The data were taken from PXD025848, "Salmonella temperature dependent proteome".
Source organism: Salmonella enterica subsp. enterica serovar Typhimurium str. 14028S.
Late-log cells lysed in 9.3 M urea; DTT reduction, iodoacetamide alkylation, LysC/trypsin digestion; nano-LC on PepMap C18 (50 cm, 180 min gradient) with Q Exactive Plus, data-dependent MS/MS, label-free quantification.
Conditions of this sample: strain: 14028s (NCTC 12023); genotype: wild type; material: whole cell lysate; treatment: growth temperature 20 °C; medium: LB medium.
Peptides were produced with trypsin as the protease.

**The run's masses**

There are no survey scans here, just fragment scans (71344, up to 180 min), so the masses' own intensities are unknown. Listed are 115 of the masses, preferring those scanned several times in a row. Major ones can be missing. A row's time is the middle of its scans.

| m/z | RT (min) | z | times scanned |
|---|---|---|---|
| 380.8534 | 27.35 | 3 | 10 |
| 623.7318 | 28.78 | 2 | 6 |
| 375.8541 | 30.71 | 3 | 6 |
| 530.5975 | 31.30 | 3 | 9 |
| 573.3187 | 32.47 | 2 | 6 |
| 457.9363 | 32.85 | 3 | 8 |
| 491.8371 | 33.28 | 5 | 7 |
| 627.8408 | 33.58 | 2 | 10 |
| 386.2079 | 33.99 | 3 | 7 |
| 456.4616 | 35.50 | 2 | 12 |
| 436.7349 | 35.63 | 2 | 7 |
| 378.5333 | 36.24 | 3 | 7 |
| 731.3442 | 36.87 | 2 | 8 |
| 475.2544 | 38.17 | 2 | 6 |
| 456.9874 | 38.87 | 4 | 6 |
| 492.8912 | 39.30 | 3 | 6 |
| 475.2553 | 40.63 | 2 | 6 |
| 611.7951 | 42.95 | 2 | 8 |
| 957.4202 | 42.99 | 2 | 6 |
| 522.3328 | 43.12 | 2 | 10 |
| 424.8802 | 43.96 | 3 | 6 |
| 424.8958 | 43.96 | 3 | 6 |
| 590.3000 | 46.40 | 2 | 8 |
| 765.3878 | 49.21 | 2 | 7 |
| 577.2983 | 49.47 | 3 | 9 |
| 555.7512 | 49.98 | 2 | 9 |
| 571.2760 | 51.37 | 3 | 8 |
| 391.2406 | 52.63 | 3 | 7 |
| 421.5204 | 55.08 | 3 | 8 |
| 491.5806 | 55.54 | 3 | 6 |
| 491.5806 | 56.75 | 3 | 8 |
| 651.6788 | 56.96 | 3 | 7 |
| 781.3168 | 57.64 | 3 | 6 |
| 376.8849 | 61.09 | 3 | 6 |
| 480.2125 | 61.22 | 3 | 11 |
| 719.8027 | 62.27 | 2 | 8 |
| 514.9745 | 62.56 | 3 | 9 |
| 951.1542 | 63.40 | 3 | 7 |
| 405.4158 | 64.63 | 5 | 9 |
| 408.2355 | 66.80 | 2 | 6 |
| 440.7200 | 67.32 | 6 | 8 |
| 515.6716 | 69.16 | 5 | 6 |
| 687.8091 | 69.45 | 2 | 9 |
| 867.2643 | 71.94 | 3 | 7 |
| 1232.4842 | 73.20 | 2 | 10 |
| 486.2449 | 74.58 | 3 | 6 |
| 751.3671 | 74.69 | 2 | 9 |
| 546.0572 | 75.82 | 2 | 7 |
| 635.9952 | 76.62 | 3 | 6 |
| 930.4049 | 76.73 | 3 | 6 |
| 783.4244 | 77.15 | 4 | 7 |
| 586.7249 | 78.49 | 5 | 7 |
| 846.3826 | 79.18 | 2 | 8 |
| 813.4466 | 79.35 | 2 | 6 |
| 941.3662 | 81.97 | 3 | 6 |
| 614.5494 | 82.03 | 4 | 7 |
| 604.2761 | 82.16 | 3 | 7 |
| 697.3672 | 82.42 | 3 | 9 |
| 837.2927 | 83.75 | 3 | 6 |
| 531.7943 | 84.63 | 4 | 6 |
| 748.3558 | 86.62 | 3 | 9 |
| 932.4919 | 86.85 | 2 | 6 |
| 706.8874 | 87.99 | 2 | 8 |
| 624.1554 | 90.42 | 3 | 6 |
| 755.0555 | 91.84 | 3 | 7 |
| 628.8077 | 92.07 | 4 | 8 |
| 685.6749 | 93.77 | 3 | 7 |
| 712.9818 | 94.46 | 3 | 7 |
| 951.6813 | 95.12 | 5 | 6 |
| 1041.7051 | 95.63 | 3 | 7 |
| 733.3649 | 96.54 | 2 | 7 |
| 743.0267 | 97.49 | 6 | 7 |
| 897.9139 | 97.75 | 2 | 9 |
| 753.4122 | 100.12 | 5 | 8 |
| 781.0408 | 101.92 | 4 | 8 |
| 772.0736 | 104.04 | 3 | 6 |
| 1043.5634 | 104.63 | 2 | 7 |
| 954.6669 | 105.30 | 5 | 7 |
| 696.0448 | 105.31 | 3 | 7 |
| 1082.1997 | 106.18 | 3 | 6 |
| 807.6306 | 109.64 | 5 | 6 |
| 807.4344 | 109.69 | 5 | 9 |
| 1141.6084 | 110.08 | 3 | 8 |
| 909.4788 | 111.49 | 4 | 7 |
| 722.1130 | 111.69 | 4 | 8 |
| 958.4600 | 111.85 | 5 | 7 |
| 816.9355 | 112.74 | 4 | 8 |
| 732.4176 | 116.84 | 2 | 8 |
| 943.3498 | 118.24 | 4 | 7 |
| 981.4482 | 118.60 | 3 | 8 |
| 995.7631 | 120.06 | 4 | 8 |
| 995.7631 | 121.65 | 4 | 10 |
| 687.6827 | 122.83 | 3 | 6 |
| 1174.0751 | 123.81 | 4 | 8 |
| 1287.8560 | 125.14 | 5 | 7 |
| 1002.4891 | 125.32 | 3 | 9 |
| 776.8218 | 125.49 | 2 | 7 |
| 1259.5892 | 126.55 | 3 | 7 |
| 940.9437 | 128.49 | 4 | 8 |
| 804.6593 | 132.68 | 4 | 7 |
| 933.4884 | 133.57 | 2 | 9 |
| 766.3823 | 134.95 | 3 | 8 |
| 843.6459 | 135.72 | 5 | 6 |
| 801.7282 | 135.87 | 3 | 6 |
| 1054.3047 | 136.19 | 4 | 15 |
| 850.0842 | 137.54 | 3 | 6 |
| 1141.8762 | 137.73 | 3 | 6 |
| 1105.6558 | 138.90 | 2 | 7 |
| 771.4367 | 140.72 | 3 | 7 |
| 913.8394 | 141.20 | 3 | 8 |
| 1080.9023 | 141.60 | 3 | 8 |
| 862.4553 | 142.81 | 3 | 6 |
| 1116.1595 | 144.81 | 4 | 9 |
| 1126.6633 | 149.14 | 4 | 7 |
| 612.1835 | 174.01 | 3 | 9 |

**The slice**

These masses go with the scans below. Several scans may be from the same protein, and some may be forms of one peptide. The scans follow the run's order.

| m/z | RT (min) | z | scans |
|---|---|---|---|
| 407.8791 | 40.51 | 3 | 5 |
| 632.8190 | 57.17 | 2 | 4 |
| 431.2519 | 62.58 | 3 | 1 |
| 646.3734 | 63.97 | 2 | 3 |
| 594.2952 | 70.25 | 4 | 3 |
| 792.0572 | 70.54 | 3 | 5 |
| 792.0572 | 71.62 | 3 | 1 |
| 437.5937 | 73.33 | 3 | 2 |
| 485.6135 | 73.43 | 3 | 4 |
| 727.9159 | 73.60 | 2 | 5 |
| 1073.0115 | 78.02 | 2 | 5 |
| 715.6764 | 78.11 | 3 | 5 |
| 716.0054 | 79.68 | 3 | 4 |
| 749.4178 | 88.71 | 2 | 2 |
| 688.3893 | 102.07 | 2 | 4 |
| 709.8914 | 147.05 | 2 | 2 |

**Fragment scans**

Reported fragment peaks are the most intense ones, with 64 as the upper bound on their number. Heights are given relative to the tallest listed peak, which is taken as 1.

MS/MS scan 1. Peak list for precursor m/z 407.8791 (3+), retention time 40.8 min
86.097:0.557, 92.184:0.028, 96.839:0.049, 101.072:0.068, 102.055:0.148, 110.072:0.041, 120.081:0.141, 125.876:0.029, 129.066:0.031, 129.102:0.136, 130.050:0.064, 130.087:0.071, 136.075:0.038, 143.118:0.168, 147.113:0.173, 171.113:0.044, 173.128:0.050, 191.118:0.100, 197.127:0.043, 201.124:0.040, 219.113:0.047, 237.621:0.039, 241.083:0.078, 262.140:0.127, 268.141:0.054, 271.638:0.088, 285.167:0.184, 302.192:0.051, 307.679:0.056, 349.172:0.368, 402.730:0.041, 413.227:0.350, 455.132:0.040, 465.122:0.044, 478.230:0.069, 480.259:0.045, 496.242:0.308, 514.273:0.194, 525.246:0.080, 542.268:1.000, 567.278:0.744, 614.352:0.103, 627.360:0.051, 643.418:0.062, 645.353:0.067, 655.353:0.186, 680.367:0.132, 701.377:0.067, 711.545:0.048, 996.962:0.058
Interpreted peaks:
- imm. L/I, 86.10
- imm. Q, 101.07
- imm. E, 102.06
- imm. F, 120.08
- y1-H2O+, 129.10
- y1-NH3+, 130.09
- y1+, 147.11
- int(AF-CO), 191.12
- int(AF), 219.11
- y2+, 262.14
- b2-NH3+, 268.14
- b4++, 271.64
- b2+, 285.17
- y3+, 349.17
- b3+, 413.23
- y4-H2O+, 478.23
- y4+, 496.24
- a4+, 514.27
- b4-NH3+, 525.25
- b4+, 542.27
- y5+, 567.28
- a5+, 627.36
- b5+, 655.35
- y6+, 680.37
Best match: RQQEIAFSDK
Probability correct: 99%

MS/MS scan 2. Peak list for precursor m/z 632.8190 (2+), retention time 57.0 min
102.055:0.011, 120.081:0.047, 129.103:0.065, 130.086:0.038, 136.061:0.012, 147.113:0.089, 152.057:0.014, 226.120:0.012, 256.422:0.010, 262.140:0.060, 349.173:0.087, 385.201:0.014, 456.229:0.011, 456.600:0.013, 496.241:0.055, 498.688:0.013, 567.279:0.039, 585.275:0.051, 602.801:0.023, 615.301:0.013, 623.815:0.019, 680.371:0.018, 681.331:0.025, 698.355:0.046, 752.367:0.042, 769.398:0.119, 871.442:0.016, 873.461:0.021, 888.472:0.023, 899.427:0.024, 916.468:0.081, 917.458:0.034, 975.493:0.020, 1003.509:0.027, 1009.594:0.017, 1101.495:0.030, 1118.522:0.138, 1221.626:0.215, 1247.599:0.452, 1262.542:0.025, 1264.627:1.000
Relative to scan 1, the neutral mass is about 43.01 Da heavier. Shared peaks include that scan's y1+, y2+, y3+, y4+, y5+ and y6+. Moved by the same mass: that scan's b3+ to 456.23, b4+ to 585.28, b5+ to 698.36.
Interpreted peaks:
- imm. E, 102.06
- imm. F, 120.08
- y1-H2O+, 129.10
- y1-NH3+, 130.09
- y1+, 147.11
- y2+, 262.14
- y3+, 349.17
- b6++, 385.20
- b3+, 456.23
- y4+, 496.24
- y5+, 567.28
- b4+, 585.28
- p-H2O++, 623.82
- y6+, 680.37
- b5-NH3+, 681.33
- b5+, 698.36
- b6-NH3+, 752.37
- b6+, 769.40
- a7+, 888.47
- b7+, 916.47
- b8+, 1003.51
- b9-NH3+, 1101.50
- b9+, 1118.52
- p+, 1264.63
Best match: [Carbamyl]-RQQEIAFSDK
Probability correct: 65%

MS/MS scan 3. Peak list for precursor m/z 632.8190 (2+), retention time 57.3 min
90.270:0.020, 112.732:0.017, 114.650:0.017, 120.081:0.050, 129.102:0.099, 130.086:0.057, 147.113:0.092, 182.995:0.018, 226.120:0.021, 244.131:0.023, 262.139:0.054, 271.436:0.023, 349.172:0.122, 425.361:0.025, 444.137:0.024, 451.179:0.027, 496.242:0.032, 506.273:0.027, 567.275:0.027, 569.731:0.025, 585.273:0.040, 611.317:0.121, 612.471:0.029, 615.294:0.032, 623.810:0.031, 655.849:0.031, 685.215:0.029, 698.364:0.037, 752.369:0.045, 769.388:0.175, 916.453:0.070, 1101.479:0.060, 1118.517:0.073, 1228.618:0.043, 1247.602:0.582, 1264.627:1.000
Against scan 1, this peptide measures about 43.01 Da heavier. Recurring here: scan 1's y1+, y2+, y3+, y4+ and y5+. Shifted by that mass: scan 1's b4+ to 585.27, b5+ to 698.36.
Interpreted peaks:
- imm. F, 120.08
- y1-H2O+, 129.10
- y1-NH3+, 130.09
- y1+, 147.11
- y2-H2O+, 244.13
- y2+, 262.14
- y3+, 349.17
- y4+, 496.24
- y5+, 567.28
- b4+, 585.27
- p-H2O++, 623.81
- b5+, 698.36
- b6-NH3+, 752.37
- b6+, 769.39
- b7+, 916.45
- b9-NH3+, 1101.48
- b9+, 1118.52
- p+, 1264.63
Best match: [Carbamyl]-RQQEIAFSDK
Probability correct: 75%

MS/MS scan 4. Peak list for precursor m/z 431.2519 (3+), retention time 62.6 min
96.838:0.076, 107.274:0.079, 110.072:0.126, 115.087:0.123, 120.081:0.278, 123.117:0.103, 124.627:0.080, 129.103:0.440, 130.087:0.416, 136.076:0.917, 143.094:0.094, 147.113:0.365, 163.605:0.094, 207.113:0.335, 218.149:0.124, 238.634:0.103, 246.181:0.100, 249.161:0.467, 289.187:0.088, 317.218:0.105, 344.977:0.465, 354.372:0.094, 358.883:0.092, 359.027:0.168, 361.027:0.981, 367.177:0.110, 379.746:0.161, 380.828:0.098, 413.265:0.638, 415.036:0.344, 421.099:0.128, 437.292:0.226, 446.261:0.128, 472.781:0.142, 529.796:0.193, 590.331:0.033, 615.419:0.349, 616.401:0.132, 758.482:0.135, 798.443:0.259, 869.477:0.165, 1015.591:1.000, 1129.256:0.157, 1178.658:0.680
Interpreted peaks:
- y1-H2O+, 129.10
- y1-NH3+, 130.09
- imm. Y, 136.08
- y1+, 147.11
- y2+, 218.15
- a2+, 249.16
- y3+, 289.19
- y7++, 379.75
- y9++, 472.78
- y7+, 758.48
- y10+, 1015.59
- y11+, 1178.66
Best match: LYAADSRLIAAK
Probability correct: 99%

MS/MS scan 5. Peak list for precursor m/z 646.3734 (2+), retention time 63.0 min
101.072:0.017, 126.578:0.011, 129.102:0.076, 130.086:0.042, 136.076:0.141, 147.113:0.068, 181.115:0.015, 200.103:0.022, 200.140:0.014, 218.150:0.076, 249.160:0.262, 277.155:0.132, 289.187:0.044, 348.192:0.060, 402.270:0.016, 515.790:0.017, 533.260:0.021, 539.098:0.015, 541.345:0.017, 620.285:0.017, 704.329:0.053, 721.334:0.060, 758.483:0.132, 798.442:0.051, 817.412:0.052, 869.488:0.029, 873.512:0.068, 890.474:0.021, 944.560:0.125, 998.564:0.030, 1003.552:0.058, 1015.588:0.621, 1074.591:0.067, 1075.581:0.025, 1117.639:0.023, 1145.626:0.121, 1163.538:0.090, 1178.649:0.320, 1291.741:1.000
Same neutral mass as scan 4, in a different charge state and at about the same time. Shared peaks include scan 4's y1+, y2+, y3+, y7+, y10+ and y11+.
Interpreted peaks:
- y1-H2O+, 129.10
- y1-NH3+, 130.09
- imm. Y, 136.08
- y1+, 147.11
- y2-H2O+, 200.14
- y2+, 218.15
- a2+, 249.16
- b2+, 277.16
- y3+, 289.19
- b3+, 348.19
- y4+, 402.27
- y7+, 758.48
- y8+, 873.51
- b8+, 890.47
- y9+, 944.56
- y10-NH3+, 998.56
- b9+, 1003.55
- y10+, 1015.59
- b10+, 1074.59
- a11+, 1117.64
- b11+, 1145.63
- y11+, 1178.65
- p+, 1291.74
Best match: LYAADSRLIAAK
Probability correct: 99%
Probably co-isolated: KLMDDTIAQAQTSGEAEK/3 at m/z 645.98, with y5+ 533.26, y6+ 620.29, b6+ 704.33, y7+ 721.33, b7+ 817.41

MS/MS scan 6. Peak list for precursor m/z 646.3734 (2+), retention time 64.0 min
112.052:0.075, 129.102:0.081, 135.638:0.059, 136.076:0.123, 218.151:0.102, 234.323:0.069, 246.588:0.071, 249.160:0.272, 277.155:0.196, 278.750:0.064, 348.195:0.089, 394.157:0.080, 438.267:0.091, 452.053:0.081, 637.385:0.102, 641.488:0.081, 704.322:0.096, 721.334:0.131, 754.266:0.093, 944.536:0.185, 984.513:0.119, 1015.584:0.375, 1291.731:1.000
The same precursor as scan 5. Recurring here: that scan's b2+, b3+, y2+ and y10+.
Interpreted peaks:
- y1-H2O+, 129.10
- imm. Y, 136.08
- y2+, 218.15
- a2+, 249.16
- b2+, 277.16
- b3+, 348.20
- y9+, 944.54
- y10+, 1015.58
- p+, 1291.73
Best match: LYAADSRLIAAK
Probability correct: 90%

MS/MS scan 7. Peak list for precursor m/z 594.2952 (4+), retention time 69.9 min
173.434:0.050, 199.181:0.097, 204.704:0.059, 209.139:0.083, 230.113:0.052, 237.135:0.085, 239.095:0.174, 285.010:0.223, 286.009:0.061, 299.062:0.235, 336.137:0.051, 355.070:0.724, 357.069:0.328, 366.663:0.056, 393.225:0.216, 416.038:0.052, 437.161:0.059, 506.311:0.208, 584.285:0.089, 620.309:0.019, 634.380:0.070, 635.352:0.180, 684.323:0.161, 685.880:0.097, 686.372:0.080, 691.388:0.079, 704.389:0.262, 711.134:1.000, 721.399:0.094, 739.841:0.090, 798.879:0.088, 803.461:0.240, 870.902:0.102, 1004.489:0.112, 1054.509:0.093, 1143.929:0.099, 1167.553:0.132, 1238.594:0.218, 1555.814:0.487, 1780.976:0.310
Interpreted peaks:
- a2+, 209.14
- b2+, 237.14
- b4+, 393.23
- b5+, 506.31
- y9++, 584.29
- y11++, 684.32
- y5-H2O+, 686.37
- b7+, 691.39
- y5+, 704.39
- y12-NH3++, 739.84
- y13++, 798.88
- y15++, 870.90
- y8+, 1004.49
- y9+, 1167.55
- y10+, 1238.59
Best match: HVGVLQGSTQEAYANDNWRTK
Probability correct: 99%

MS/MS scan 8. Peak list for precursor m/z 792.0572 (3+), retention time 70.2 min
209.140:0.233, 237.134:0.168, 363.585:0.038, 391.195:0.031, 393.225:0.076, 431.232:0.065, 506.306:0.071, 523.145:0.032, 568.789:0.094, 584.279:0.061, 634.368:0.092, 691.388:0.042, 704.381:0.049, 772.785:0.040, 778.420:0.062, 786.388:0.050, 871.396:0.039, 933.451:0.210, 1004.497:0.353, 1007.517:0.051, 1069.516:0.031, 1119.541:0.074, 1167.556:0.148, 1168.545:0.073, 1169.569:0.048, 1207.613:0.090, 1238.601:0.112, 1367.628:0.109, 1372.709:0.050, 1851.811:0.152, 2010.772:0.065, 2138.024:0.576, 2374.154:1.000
The same neutral mass as scan 7, in a different charge state and at about the same time. Shared peaks include that scan's b4+, b5+, b7+, y5+, y8+, y9+, y9++ and y10+.
Interpreted peaks:
- a2+, 209.14
- b2+, 237.13
- b4+, 393.23
- b9-H2O++, 431.23
- b5+, 506.31
- b11++, 568.79
- y9++, 584.28
- b6+, 634.37
- b7+, 691.39
- y5+, 704.38
- b8+, 778.42
- p-NH3+++, 786.39
- y7+, 933.45
- y8+, 1004.50
- b10+, 1007.52
- y19++, 1069.52
- b11-NH3+, 1119.54
- y9+, 1167.56
- b12+, 1207.61
- y10+, 1238.60
- y11+, 1367.63
- y16-NH3+, 1851.81
- y19+, 2138.02
- p+, 2374.15
Best match: HVGVLQGSTQEAYANDNWRTK
Probability correct: 99%

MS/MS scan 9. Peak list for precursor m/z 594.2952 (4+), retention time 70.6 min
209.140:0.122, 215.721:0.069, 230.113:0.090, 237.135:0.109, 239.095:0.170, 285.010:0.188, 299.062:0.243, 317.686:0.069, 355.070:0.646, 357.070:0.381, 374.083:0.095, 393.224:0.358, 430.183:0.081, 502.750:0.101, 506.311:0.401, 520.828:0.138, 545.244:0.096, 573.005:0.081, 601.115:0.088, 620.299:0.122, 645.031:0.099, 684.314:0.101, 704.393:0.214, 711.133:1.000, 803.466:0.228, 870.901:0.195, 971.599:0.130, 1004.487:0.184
The same precursor as scan 7. The peaks in common include scan 7's b2+, b4+, b5+, y5+, y8+, y11++ and y15++.
Interpreted peaks:
- a2+, 209.14
- b2+, 237.14
- b6++, 317.69
- b4+, 393.22
- y8++, 502.75
- b5+, 506.31
- y11++, 684.31
- y5+, 704.39
- y15++, 870.90
- y8+, 1004.49
Best match: HVGVLQGSTQEAYANDNWRTK
Probability correct: 90%

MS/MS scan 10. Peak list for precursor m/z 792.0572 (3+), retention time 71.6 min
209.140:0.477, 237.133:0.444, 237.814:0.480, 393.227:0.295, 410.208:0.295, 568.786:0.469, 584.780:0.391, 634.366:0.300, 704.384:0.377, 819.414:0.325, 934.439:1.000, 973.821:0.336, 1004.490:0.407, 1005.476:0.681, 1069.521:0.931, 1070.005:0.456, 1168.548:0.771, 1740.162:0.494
The same precursor as scan 8. The peaks in common include that scan's b2+, b4+, b6+, b11++, y5+, y8+ and y19++.
Interpreted peaks:
- a2+, 209.14
- b2+, 237.13
- b4+, 393.23
- y6++, 410.21
- b11++, 568.79
- b6+, 634.37
- y5+, 704.38
- y6+, 819.41
- y8+, 1004.49
- y19++, 1069.52
Best match: HVGVLQGSTQEAYANDNWRTK
Probability correct: 90%

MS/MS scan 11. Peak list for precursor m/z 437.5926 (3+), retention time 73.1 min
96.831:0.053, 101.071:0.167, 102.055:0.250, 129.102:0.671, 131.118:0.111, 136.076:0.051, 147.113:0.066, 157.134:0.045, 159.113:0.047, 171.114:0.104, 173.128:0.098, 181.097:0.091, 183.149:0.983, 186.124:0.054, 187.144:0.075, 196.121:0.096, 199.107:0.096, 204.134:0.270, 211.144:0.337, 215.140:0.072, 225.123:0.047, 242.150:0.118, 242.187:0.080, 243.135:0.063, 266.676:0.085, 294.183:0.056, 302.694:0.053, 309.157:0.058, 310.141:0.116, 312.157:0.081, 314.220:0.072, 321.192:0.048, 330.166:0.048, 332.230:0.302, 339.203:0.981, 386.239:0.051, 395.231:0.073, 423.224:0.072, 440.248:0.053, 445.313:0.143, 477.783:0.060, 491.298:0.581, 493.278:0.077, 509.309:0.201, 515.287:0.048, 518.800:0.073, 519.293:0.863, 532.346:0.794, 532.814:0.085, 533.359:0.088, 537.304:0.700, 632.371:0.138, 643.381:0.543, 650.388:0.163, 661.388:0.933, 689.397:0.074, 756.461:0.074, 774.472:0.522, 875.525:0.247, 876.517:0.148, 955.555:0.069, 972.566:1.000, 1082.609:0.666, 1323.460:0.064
Interpreted peaks:
- imm. Q, 101.07
- imm. E, 102.06
- y1-H2O+, 129.10
- y1+, 147.11
- int(PT-CO), 171.11
- int(PT-H2O), 181.10
- a2+, 183.15
- y2-H2O+, 186.12
- int(TL-CO), 187.14
- int(PT), 199.11
- y2+, 204.13
- b2+, 211.14
- int(TL), 215.14
- int(LE-H2O), 225.12
- int(IQ), 242.15
- int(LK), 242.19
- int(LE), 243.14
- y5++, 266.68
- int(LES-H2O), 312.16
- y3-H2O+, 314.22
- b3-H2O+, 321.19
- int(LES), 330.17
- y3+, 332.23
- b3+, 339.20
- int(SLKG), 386.24
- int(IQPT), 440.25
- y4+, 445.31
- y9-H2O++, 477.78
- a5+, 509.31
- b5-H2O+, 519.29
- y5+, 532.35
- b5+, 537.30
- b6-H2O+, 632.37
- y6-H2O+, 643.38
- b6+, 650.39
- y6+, 661.39
- y7-H2O+, 756.46
- y7+, 774.47
- y8+, 875.53
- y9-NH3+, 955.56
- y9+, 972.57
Best match: PIQPTLESLKGK
Probability correct: 90%

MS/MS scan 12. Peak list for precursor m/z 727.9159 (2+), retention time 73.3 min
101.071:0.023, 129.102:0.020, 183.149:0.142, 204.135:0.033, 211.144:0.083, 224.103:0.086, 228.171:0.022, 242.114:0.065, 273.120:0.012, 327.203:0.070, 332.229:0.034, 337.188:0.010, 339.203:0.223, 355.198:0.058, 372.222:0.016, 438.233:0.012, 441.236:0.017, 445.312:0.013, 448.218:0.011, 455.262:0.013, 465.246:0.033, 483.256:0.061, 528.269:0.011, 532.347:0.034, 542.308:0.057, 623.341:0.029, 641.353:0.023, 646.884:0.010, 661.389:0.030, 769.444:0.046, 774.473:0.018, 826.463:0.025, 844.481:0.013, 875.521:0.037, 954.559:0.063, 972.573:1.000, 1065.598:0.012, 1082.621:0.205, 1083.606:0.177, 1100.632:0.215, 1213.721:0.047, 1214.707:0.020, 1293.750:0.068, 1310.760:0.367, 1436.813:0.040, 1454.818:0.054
Compared with scan 11, this peptide measures about 144.06 Da heavier. The peaks in common include scan 11's y2+, y3+, y4+, y5+, y6+, y7+, y8+ and y9+. Shifted by that mass: that scan's b2+ to 355.20 (b4+ here), b3+ to 483.26 (b5+ here).
Interpreted peaks:
- imm. Q, 101.07
- y1-H2O+, 129.10
- int(PI-CO), 183.15
- y2+, 204.14
- int(PI), 211.14
- b3-H2O+, 224.10
- b3+, 242.11
- a4+, 327.20
- y3+, 332.23
- b4-H2O+, 337.19
- int(PIQ), 339.20
- b4+, 355.20
- int(PTLE), 441.24
- y4+, 445.31
- a5+, 455.26
- b5-H2O+, 465.25
- b5+, 483.26
- int(PTLES), 528.27
- y5+, 532.35
- y10-NH3++, 542.31
- int(PTLESL), 641.35
- y12-H2O++, 646.88
- y6+, 661.39
- y7+, 774.47
- y8+, 875.52
- y9-H2O+, 954.56
- y9+, 972.57
- y10-H2O+, 1082.62
- y10-NH3+, 1083.61
- y10+, 1100.63
- y11+, 1213.72
- y12-NH3+, 1293.75
- y12+, 1310.76
- p+, 1454.82
Best match: GSPIQPTLESLKGK
Probability correct: 99%

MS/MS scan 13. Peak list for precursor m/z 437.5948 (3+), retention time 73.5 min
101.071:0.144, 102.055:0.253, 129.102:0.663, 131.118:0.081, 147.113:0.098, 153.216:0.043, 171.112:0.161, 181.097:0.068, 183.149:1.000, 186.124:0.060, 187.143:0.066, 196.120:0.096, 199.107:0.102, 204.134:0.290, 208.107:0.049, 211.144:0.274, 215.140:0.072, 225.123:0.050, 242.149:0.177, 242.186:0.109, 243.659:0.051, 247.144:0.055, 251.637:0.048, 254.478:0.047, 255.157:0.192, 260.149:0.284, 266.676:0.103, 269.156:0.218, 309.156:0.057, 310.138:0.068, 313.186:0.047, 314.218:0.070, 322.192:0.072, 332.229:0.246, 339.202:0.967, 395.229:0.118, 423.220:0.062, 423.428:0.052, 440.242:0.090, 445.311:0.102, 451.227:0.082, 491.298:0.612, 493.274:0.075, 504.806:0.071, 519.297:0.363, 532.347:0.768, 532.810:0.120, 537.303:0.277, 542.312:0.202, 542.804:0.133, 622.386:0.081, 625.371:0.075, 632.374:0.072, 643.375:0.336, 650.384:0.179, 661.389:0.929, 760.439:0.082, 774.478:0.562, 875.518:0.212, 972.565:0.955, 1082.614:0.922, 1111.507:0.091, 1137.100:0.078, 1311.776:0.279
Same precursor as scan 11 and at about the same time. The peaks in common include scan 11's y3+, y4+, y5+, y5++, y6+, y7+, y8+ and y9+.
Interpreted peaks:
- imm. Q, 101.07
- imm. E, 102.06
- y1-H2O+, 129.10
- y1+, 147.11
- int(PT-CO), 171.11
- int(PT-H2O), 181.10
- a2+, 183.15
- y2-H2O+, 186.12
- int(TL-CO), 187.14
- int(PT), 199.11
- y2+, 204.13
- b2+, 211.14
- int(TL), 215.14
- int(IQ), 242.15
- int(LK), 242.19
- y5++, 266.68
- y3-H2O+, 314.22
- y6-H2O++, 322.19
- y3+, 332.23
- b3+, 339.20
- y4+, 445.31
- b5-H2O+, 519.30
- y5+, 532.35
- b5+, 537.30
- b6-H2O+, 632.37
- y6-H2O+, 643.38
- b6+, 650.38
- y6+, 661.39
- y7+, 774.48
- y8+, 875.52
- y9+, 972.57
- y10-H2O+, 1082.61
Best match: PIQPTLESLKGK
Probability correct: 99%

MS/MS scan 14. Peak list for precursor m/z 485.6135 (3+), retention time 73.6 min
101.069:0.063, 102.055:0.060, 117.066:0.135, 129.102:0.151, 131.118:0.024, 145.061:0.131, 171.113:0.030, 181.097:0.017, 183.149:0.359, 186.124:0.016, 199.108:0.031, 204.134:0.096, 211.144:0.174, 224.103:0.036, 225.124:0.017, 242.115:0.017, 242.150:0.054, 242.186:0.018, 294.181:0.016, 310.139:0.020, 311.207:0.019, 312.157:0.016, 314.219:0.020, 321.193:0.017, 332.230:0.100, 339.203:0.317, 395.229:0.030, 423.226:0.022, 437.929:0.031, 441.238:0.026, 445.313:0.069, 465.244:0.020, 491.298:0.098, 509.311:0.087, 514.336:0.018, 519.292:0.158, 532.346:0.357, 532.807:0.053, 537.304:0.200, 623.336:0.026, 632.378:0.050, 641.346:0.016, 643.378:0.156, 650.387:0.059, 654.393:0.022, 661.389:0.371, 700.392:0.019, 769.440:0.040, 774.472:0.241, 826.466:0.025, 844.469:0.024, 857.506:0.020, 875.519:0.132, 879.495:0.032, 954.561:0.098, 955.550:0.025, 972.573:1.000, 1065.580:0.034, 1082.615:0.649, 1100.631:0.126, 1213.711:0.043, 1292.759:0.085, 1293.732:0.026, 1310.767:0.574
The same neutral mass as scan 12, in a different charge state and at about the same time. Recurring here: scan 12's y5+, y6+, y7+, y8+, y9+, y10+, y11+ and y12+.
Interpreted peaks:
- imm. Q, 101.07
- imm. E, 102.06
- a2+, 117.07
- y1-H2O+, 129.10
- b2+, 145.06
- int(PT-CO), 171.11
- int(PT-H2O), 181.10
- int(PI-CO), 183.15
- y2-H2O+, 186.12
- int(PT), 199.11
- y2+, 204.13
- int(PI), 211.14
- b3-H2O+, 224.10
- b3+, 242.12
- int(IQ), 242.15
- int(LK), 242.19
- y3-H2O+, 314.22
- y3+, 332.23
- int(PIQ), 339.20
- int(PTLE), 441.24
- y4+, 445.31
- b5-H2O+, 465.24
- y5-H2O+, 514.34
- y5+, 532.35
- int(PIQPT), 537.30
- int(PTLESL), 641.35
- y6-H2O+, 643.38
- int(PIQPTL), 650.39
- y6+, 661.39
- y7+, 774.47
- y8-H2O+, 857.51
- y8+, 875.52
- y9-H2O+, 954.56
- y9-NH3+, 955.55
- y9+, 972.57
- y10-H2O+, 1082.62
- y10+, 1100.63
- y11+, 1213.71
- y12-H2O+, 1292.76
- y12-NH3+, 1293.73
- y12+, 1310.77
Best match: GSPIQPTLESLKGK
Probability correct: 99%

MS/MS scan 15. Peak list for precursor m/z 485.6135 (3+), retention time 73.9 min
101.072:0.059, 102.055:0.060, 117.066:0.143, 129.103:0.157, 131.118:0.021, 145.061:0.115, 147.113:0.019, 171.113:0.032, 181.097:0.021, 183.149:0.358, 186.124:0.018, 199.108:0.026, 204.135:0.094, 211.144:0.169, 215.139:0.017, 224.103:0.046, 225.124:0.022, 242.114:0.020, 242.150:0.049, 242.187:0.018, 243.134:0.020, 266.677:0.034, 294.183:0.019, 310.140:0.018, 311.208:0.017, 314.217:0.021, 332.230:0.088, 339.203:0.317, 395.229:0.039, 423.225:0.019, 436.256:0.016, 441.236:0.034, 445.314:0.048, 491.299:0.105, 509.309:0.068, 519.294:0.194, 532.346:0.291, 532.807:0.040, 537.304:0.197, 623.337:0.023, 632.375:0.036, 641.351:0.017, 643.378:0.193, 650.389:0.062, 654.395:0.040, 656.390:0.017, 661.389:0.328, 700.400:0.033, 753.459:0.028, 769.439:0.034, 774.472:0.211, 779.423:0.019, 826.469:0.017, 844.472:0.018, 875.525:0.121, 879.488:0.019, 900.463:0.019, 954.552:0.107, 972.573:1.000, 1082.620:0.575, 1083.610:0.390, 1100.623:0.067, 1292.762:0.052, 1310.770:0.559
The same precursor as scan 14 and at about the same time. The peaks in common include scan 14's y4+, y5+, y6+, y7+, y8+, y9+, y10+ and y12+.
Interpreted peaks:
- imm. Q, 101.07
- imm. E, 102.06
- a2+, 117.07
- y1-H2O+, 129.10
- b2+, 145.06
- y1+, 147.11
- int(PT-CO), 171.11
- int(PT-H2O), 181.10
- int(PI-CO), 183.15
- y2-H2O+, 186.12
- int(PT), 199.11
- y2+, 204.14
- int(PI), 211.14
- int(TL), 215.14
- b3-H2O+, 224.10
- int(LE-H2O), 225.12
- b3+, 242.11
- int(IQ), 242.15
- int(LK), 242.19
- int(LE), 243.13
- y5++, 266.68
- y3-H2O+, 314.22
- y3+, 332.23
- int(PIQ), 339.20
- int(PIQP), 436.26
- int(PTLE), 441.24
- y4+, 445.31
- y5+, 532.35
- int(PIQPT), 537.30
- int(PTLESL), 641.35
- y6-H2O+, 643.38
- int(PIQPTL), 650.39
- y6+, 661.39
- y7+, 774.47
- y8+, 875.53
- y9+, 972.57
- y10-H2O+, 1082.62
- y10-NH3+, 1083.61
- y10+, 1100.62
- y12-H2O+, 1292.76
- y12+, 1310.77
Best match: GSPIQPTLESLKGK
Probability correct: 99%

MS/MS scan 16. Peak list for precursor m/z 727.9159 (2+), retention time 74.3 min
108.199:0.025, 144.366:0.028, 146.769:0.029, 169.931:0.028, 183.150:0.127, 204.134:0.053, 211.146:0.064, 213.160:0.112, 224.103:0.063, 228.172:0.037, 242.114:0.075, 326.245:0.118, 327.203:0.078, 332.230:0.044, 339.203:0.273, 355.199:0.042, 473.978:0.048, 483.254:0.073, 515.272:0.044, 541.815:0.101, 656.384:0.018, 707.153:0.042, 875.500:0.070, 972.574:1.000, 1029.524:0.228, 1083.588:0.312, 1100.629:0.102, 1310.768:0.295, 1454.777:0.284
The same precursor as scan 12. The peaks in common include scan 12's b3+, b4+, b5+, y2+, y3+, y9+, y10+ and y12+.
Interpreted peaks:
- int(PI-CO), 183.15
- y2+, 204.13
- int(PI), 211.15
- b3-H2O+, 224.10
- b3+, 242.11
- a4+, 327.20
- y3+, 332.23
- int(PIQ), 339.20
- b4+, 355.20
- b5+, 483.25
- y10-H2O++, 541.82
- y9+, 972.57
- y10+, 1100.63
- y12+, 1310.77
Best match: GSPIQPTLESLKGK
Probability correct: 90%

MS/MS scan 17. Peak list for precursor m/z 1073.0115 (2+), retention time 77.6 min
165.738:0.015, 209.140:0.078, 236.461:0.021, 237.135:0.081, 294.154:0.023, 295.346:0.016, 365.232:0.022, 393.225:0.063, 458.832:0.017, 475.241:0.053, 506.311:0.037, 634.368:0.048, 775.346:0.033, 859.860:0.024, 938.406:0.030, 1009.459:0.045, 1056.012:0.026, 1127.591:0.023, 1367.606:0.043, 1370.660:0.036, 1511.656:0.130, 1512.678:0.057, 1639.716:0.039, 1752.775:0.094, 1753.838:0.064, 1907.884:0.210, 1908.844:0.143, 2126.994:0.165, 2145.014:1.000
Relative to scan 8, this peptide measures about 229.14 Da lighter. Recurring here: scan 8's b2+, b4+, b5+ and b6+. Moved by the same mass: that scan's y5+ to 475.24 (y3+ here), y8+ to 775.35 (y6+ here), y9+ to 938.41 (y7+ here), y10+ to 1009.46 (y8+ here).
Interpreted peaks:
- a2+, 209.14
- b2+, 237.14
- b3+, 294.15
- a4+, 365.23
- b4+, 393.23
- y3+, 475.24
- b5+, 506.31
- b6+, 634.37
- y6+, 775.35
- y7+, 938.41
- y8+, 1009.46
- y11+, 1367.61
- b13+, 1370.66
- y13+, 1511.66
- y14+, 1639.72
- y15+, 1752.78
- p+, 2145.01
Best match: HVGVLQGSTQEAYANDNWR
Probability correct: 99%

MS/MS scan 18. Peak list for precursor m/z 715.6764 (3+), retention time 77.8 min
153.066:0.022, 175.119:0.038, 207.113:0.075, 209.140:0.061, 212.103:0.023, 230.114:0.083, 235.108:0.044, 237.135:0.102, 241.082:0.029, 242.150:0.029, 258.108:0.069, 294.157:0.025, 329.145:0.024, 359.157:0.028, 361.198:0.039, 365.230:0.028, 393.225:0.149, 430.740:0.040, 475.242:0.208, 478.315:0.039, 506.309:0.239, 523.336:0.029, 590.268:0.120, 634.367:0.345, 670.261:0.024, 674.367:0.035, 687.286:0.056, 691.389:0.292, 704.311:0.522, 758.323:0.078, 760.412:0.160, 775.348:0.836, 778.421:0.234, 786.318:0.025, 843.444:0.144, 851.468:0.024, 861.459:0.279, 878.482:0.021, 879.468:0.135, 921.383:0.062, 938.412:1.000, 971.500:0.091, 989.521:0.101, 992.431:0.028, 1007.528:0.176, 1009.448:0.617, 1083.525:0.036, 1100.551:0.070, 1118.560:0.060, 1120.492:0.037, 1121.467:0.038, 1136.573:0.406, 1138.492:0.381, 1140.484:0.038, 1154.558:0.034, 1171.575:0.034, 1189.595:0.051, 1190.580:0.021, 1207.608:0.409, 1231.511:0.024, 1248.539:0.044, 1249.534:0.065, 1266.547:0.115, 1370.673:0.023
The same neutral mass as scan 17, in a different charge state and at about the same time. The peaks in common include that scan's b4+, b5+, b6+, b13+, y3+, y6+, y7+ and y8+.
Interpreted peaks:
- y1+, 175.12
- int(AY-CO), 207.11
- a2+, 209.14
- int(TQ-H2O), 212.10
- int(TQ), 230.11
- int(AY), 235.11
- b2+, 237.14
- int(LQ), 242.15
- int(QE), 258.11
- b3+, 294.16
- int(QEA), 329.15
- int(TQE), 359.16
- y2+, 361.20
- a4+, 365.23
- b4+, 393.23
- y3+, 475.24
- a5+, 478.32
- b5+, 506.31
- y4+, 590.27
- b6+, 634.37
- b7-NH3+, 674.37
- y5-NH3+, 687.29
- b7+, 691.39
- y5+, 704.31
- y6-NH3+, 758.32
- b8-H2O+, 760.41
- y6+, 775.35
- b8+, 778.42
- a9+, 851.47
- b9-H2O+, 861.46
- b9+, 879.47
- y7-NH3+, 921.38
- y7+, 938.41
- b10-H2O+, 989.52
- y8-NH3+, 992.43
- b10+, 1007.53
- y8+, 1009.45
- b11-H2O+, 1118.56
- y9-NH3+, 1121.47
- b11+, 1136.57
- y9+, 1138.49
- b12-H2O+, 1189.60
- b12-NH3+, 1190.58
- b12+, 1207.61
- y10-H2O+, 1248.54
- y10-NH3+, 1249.53
- y10+, 1266.55
- b13+, 1370.67
Best match: HVGVLQGSTQEAYANDNWR
Probability correct: 99%

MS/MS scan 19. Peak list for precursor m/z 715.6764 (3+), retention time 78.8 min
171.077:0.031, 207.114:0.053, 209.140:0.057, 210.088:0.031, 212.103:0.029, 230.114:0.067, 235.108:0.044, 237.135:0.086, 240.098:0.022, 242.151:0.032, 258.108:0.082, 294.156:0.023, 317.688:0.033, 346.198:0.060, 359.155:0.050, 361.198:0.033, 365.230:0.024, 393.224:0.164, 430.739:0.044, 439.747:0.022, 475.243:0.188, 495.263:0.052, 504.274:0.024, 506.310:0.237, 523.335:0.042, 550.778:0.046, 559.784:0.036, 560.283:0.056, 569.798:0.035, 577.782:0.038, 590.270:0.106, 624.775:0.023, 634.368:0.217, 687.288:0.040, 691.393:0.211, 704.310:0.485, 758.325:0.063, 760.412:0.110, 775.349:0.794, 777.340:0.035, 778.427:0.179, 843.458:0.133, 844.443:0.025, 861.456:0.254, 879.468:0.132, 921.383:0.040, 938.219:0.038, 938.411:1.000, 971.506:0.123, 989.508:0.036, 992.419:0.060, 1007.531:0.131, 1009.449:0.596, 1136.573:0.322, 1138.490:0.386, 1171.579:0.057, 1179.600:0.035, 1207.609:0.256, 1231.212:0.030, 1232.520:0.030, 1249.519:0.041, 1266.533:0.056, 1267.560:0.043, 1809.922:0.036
The same precursor as scan 18. Recurring here: scan 18's y2+, y3+, y4+, y5+, y6+, y7+, y8+ and y9+.
Interpreted peaks:
- int(AY-CO), 207.11
- a2+, 209.14
- int(TQ-H2O), 212.10
- int(TQ), 230.11
- int(AY), 235.11
- b2+, 237.14
- int(QE-H2O), 240.10
- int(LQ), 242.15
- int(QE), 258.11
- b3+, 294.16
- b6++, 317.69
- b7++, 346.20
- int(TQE), 359.16
- y2+, 361.20
- a4+, 365.23
- b4+, 393.22
- y3+, 475.24
- b10-H2O++, 495.26
- b10++, 504.27
- b5+, 506.31
- b11-H2O++, 559.78
- b11-NH3++, 560.28
- y4+, 590.27
- y10-H2O++, 624.78
- b6+, 634.37
- y5-NH3+, 687.29
- b7+, 691.39
- y5+, 704.31
- y6-NH3+, 758.33
- b8-H2O+, 760.41
- y6+, 775.35
- b8+, 778.43
- b9-H2O+, 861.46
- b9+, 879.47
- y7-NH3+, 921.38
- y7+, 938.41
- b10-H2O+, 989.51
- y8-NH3+, 992.42
- b10+, 1007.53
- y8+, 1009.45
- b11+, 1136.57
- y9+, 1138.49
- b12+, 1207.61
- y10-NH3+, 1249.52
Best match: HVGVLQGSTQEAYANDNWR
Probability correct: 99%

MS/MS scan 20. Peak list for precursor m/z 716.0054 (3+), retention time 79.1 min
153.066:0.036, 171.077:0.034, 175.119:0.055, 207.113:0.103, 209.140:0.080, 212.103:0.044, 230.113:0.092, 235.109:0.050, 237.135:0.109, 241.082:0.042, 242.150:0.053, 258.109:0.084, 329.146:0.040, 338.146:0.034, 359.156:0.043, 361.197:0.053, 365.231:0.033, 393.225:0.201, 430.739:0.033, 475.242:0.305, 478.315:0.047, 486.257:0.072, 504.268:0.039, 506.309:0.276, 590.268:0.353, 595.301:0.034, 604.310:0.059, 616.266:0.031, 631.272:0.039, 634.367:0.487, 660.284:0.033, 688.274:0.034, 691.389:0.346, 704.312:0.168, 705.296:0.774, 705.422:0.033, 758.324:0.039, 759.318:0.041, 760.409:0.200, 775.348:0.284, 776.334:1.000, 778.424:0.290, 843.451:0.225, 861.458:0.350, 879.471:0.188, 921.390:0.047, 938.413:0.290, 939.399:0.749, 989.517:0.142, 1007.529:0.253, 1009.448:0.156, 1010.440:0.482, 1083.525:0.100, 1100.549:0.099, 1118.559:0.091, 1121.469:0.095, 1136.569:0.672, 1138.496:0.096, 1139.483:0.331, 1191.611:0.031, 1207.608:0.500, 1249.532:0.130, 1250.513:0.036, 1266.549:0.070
Compared with scan 17, the neutral mass is about 0.99 Da heavier. Shared peaks include scan 17's b2+, b4+, b5+, b6+ and y3+. Moved by the same mass: scan 17's y6+ to 776.33, y7+ to 939.40, y8+ to 1010.44.
Interpreted peaks:
- y1+, 175.12
- int(AY-CO), 207.11
- a2+, 209.14
- int(TQ-H2O), 212.10
- int(TQ), 230.11
- int(AY), 235.11
- b2+, 237.14
- int(LQ), 242.15
- int(QE), 258.11
- int(QEA), 329.15
- int(TQE), 359.16
- y2+, 361.20
- a4+, 365.23
- b4+, 393.23
- y3+, 475.24
- a5+, 478.32
- b10++, 504.27
- b5+, 506.31
- y4+, 590.27
- b12-H2O++, 595.30
- b12++, 604.31
- b6+, 634.37
- y5-NH3+, 688.27
- b7+, 691.39
- y5+, 705.30
- y6-H2O+, 758.32
- b8-H2O+, 760.41
- y6+, 776.33
- b8+, 778.42
- b9-H2O+, 861.46
- b9+, 879.47
- y7-H2O+, 921.39
- y7+, 939.40
- b10-H2O+, 989.52
- b10+, 1007.53
- y8+, 1010.44
- b11-H2O+, 1118.56
- y9-H2O+, 1121.47
- b11+, 1136.57
- y9+, 1139.48
- b12+, 1207.61
- y10-H2O+, 1249.53
- y10-NH3+, 1250.51
Best match: HVGVLQGSTQEAYAN[Deamidated]DNWR
Probability correct: 99%

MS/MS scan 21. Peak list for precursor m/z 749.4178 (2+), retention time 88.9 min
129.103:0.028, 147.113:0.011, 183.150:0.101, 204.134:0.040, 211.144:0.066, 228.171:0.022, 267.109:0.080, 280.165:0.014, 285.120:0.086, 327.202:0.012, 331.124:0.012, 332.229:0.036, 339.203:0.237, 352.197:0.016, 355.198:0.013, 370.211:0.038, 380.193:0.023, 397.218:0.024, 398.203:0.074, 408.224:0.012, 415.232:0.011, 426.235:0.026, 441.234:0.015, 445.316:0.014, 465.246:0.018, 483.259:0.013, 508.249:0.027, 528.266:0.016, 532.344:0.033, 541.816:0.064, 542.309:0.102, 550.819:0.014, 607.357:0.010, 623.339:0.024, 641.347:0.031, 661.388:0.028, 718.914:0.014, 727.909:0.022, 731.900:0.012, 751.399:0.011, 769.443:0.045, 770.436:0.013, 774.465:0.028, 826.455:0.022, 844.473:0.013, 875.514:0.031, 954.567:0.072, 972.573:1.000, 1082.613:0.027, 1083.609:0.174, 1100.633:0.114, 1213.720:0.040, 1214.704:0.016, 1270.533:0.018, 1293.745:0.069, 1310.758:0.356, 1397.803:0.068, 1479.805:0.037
Relative to scan 14, this peptide measures about 43.00 Da heavier. Recurring here: that scan's y5+, y6+, y7+, y8+, y9+, y10+, y11+ and y12+. Shifted by that mass: that scan's b3+ to 285.12.
Interpreted peaks:
- y1-H2O+, 129.10
- y1+, 147.11
- int(PI-CO), 183.15
- y2+, 204.13
- int(PI), 211.14
- b3-H2O+, 267.11
- b3+, 285.12
- y3+, 332.23
- int(PIQ), 339.20
- a4+, 370.21
- b4-H2O+, 380.19
- b4+, 398.20
- int(SPIQ), 426.24
- int(PTLE), 441.23
- y4+, 445.32
- b5-H2O+, 508.25
- int(PTLES), 528.27
- y5+, 532.34
- y10-H2O++, 541.82
- y10-NH3++, 542.31
- y10++, 550.82
- y11++, 607.36
- int(PTLESL), 641.35
- y6+, 661.39
- y7+, 774.47
- y8+, 875.51
- y9-H2O+, 954.57
- y9+, 972.57
- y10-H2O+, 1082.61
- y10-NH3+, 1083.61
- y10+, 1100.63
- y11+, 1213.72
- y12-NH3+, 1293.75
- y12+, 1310.76
- y13+, 1397.80
Best match: [Carbamyl]-GSPIQPTLESLKGK
Probability correct: 85%

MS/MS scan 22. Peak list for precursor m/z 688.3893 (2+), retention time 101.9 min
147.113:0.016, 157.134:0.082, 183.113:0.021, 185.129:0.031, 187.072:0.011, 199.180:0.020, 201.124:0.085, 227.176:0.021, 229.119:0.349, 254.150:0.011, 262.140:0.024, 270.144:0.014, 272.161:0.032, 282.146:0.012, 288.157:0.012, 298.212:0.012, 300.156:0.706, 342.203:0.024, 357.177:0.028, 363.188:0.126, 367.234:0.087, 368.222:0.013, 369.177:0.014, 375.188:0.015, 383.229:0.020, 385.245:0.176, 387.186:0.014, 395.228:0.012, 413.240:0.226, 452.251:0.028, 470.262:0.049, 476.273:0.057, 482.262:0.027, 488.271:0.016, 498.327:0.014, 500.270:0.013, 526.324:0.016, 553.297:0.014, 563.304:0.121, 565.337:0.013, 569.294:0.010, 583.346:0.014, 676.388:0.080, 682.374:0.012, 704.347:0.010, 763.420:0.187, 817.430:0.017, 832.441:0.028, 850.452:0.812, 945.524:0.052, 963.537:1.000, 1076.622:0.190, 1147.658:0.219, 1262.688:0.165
Interpreted peaks:
- y1+, 147.11
- int(AI-CO), 157.13
- int(AI), 185.13
- int(DA), 187.07
- int(II-CO), 199.18
- a2+, 201.12
- int(II), 227.18
- b2+, 229.12
- y2+, 262.14
- int(ISS-H2O), 270.14
- a3+, 272.16
- b3-H2O+, 282.15
- int(ISS), 288.16
- int(AII), 298.21
- b3+, 300.16
- y3+, 363.19
- int(SSLS), 375.19
- a4+, 385.25
- b4-H2O+, 395.23
- b4+, 413.24
- y4+, 476.27
- a5+, 498.33
- b5+, 526.32
- y5+, 563.30
- y6+, 676.39
- b7-H2O+, 682.37
- y7+, 763.42
- y8-H2O+, 832.44
- y8+, 850.45
- y9-H2O+, 945.52
- y9+, 963.54
- y10+, 1076.62
- y11+, 1147.66
- y12+, 1262.69
Best match: IDAIISSLSITDK
Probability correct: 99%

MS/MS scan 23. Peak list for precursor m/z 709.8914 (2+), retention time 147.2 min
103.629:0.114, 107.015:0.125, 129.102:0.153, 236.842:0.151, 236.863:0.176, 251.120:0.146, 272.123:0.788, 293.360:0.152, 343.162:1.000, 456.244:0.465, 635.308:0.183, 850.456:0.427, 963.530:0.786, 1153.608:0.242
Interpreted peaks:
- a1+, 129.10
- b2+, 272.12
- b3+, 343.16
- b4+, 456.24
- y8+, 850.46
- y9+, 963.53
Best match: [Carbamyl]-IDAIISSLSITDK
Probability correct: 40%

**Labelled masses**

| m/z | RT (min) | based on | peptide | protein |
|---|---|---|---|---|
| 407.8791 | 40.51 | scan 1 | RQQEIAFSDK | argT |
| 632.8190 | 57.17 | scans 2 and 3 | [Carbamyl]-RQQEIAFSDK (uncertain) | argT, if the peptide is right |
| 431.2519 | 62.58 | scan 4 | LYAADSRLIAAK | argT |
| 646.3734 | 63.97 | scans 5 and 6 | LYAADSRLIAAK | argT |
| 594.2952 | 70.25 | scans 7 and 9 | HVGVLQGSTQEAYANDNWRTK | argT |
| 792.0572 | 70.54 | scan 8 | HVGVLQGSTQEAYANDNWRTK | argT |
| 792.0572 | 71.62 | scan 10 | HVGVLQGSTQEAYANDNWRTK | argT |
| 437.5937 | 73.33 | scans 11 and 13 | PIQPTLESLKGK | argT |
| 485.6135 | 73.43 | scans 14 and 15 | GSPIQPTLESLKGK | argT |
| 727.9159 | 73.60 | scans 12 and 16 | GSPIQPTLESLKGK | argT |
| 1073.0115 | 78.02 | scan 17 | HVGVLQGSTQEAYANDNWR | argT |
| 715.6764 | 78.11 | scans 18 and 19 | HVGVLQGSTQEAYANDNWR | argT |
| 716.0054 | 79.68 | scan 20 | HVGVLQGSTQEAYAN[Deamidated]DNWR | argT |
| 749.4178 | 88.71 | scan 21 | [Carbamyl]-GSPIQPTLESLKGK | argT |
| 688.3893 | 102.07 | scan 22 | IDAIISSLSITDK | argT |
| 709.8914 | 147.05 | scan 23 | [Carbamyl]-IDAIISSLSITDK (only a guess) | argT, if the peptide is right |

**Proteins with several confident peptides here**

- Scans 1, 4, 5, 6, 7, 8, 9, 10, 11, 12, 13, 14, 15, 16, 17, 18, 19, 20, 21 and 22: 7 peptides of Lysine/arginine/ornithine-binding periplasmic protein (argT, P02911). These scans cover residues 86-155 of its 260 residues. Scans 2, 3 and 23 may belong here too.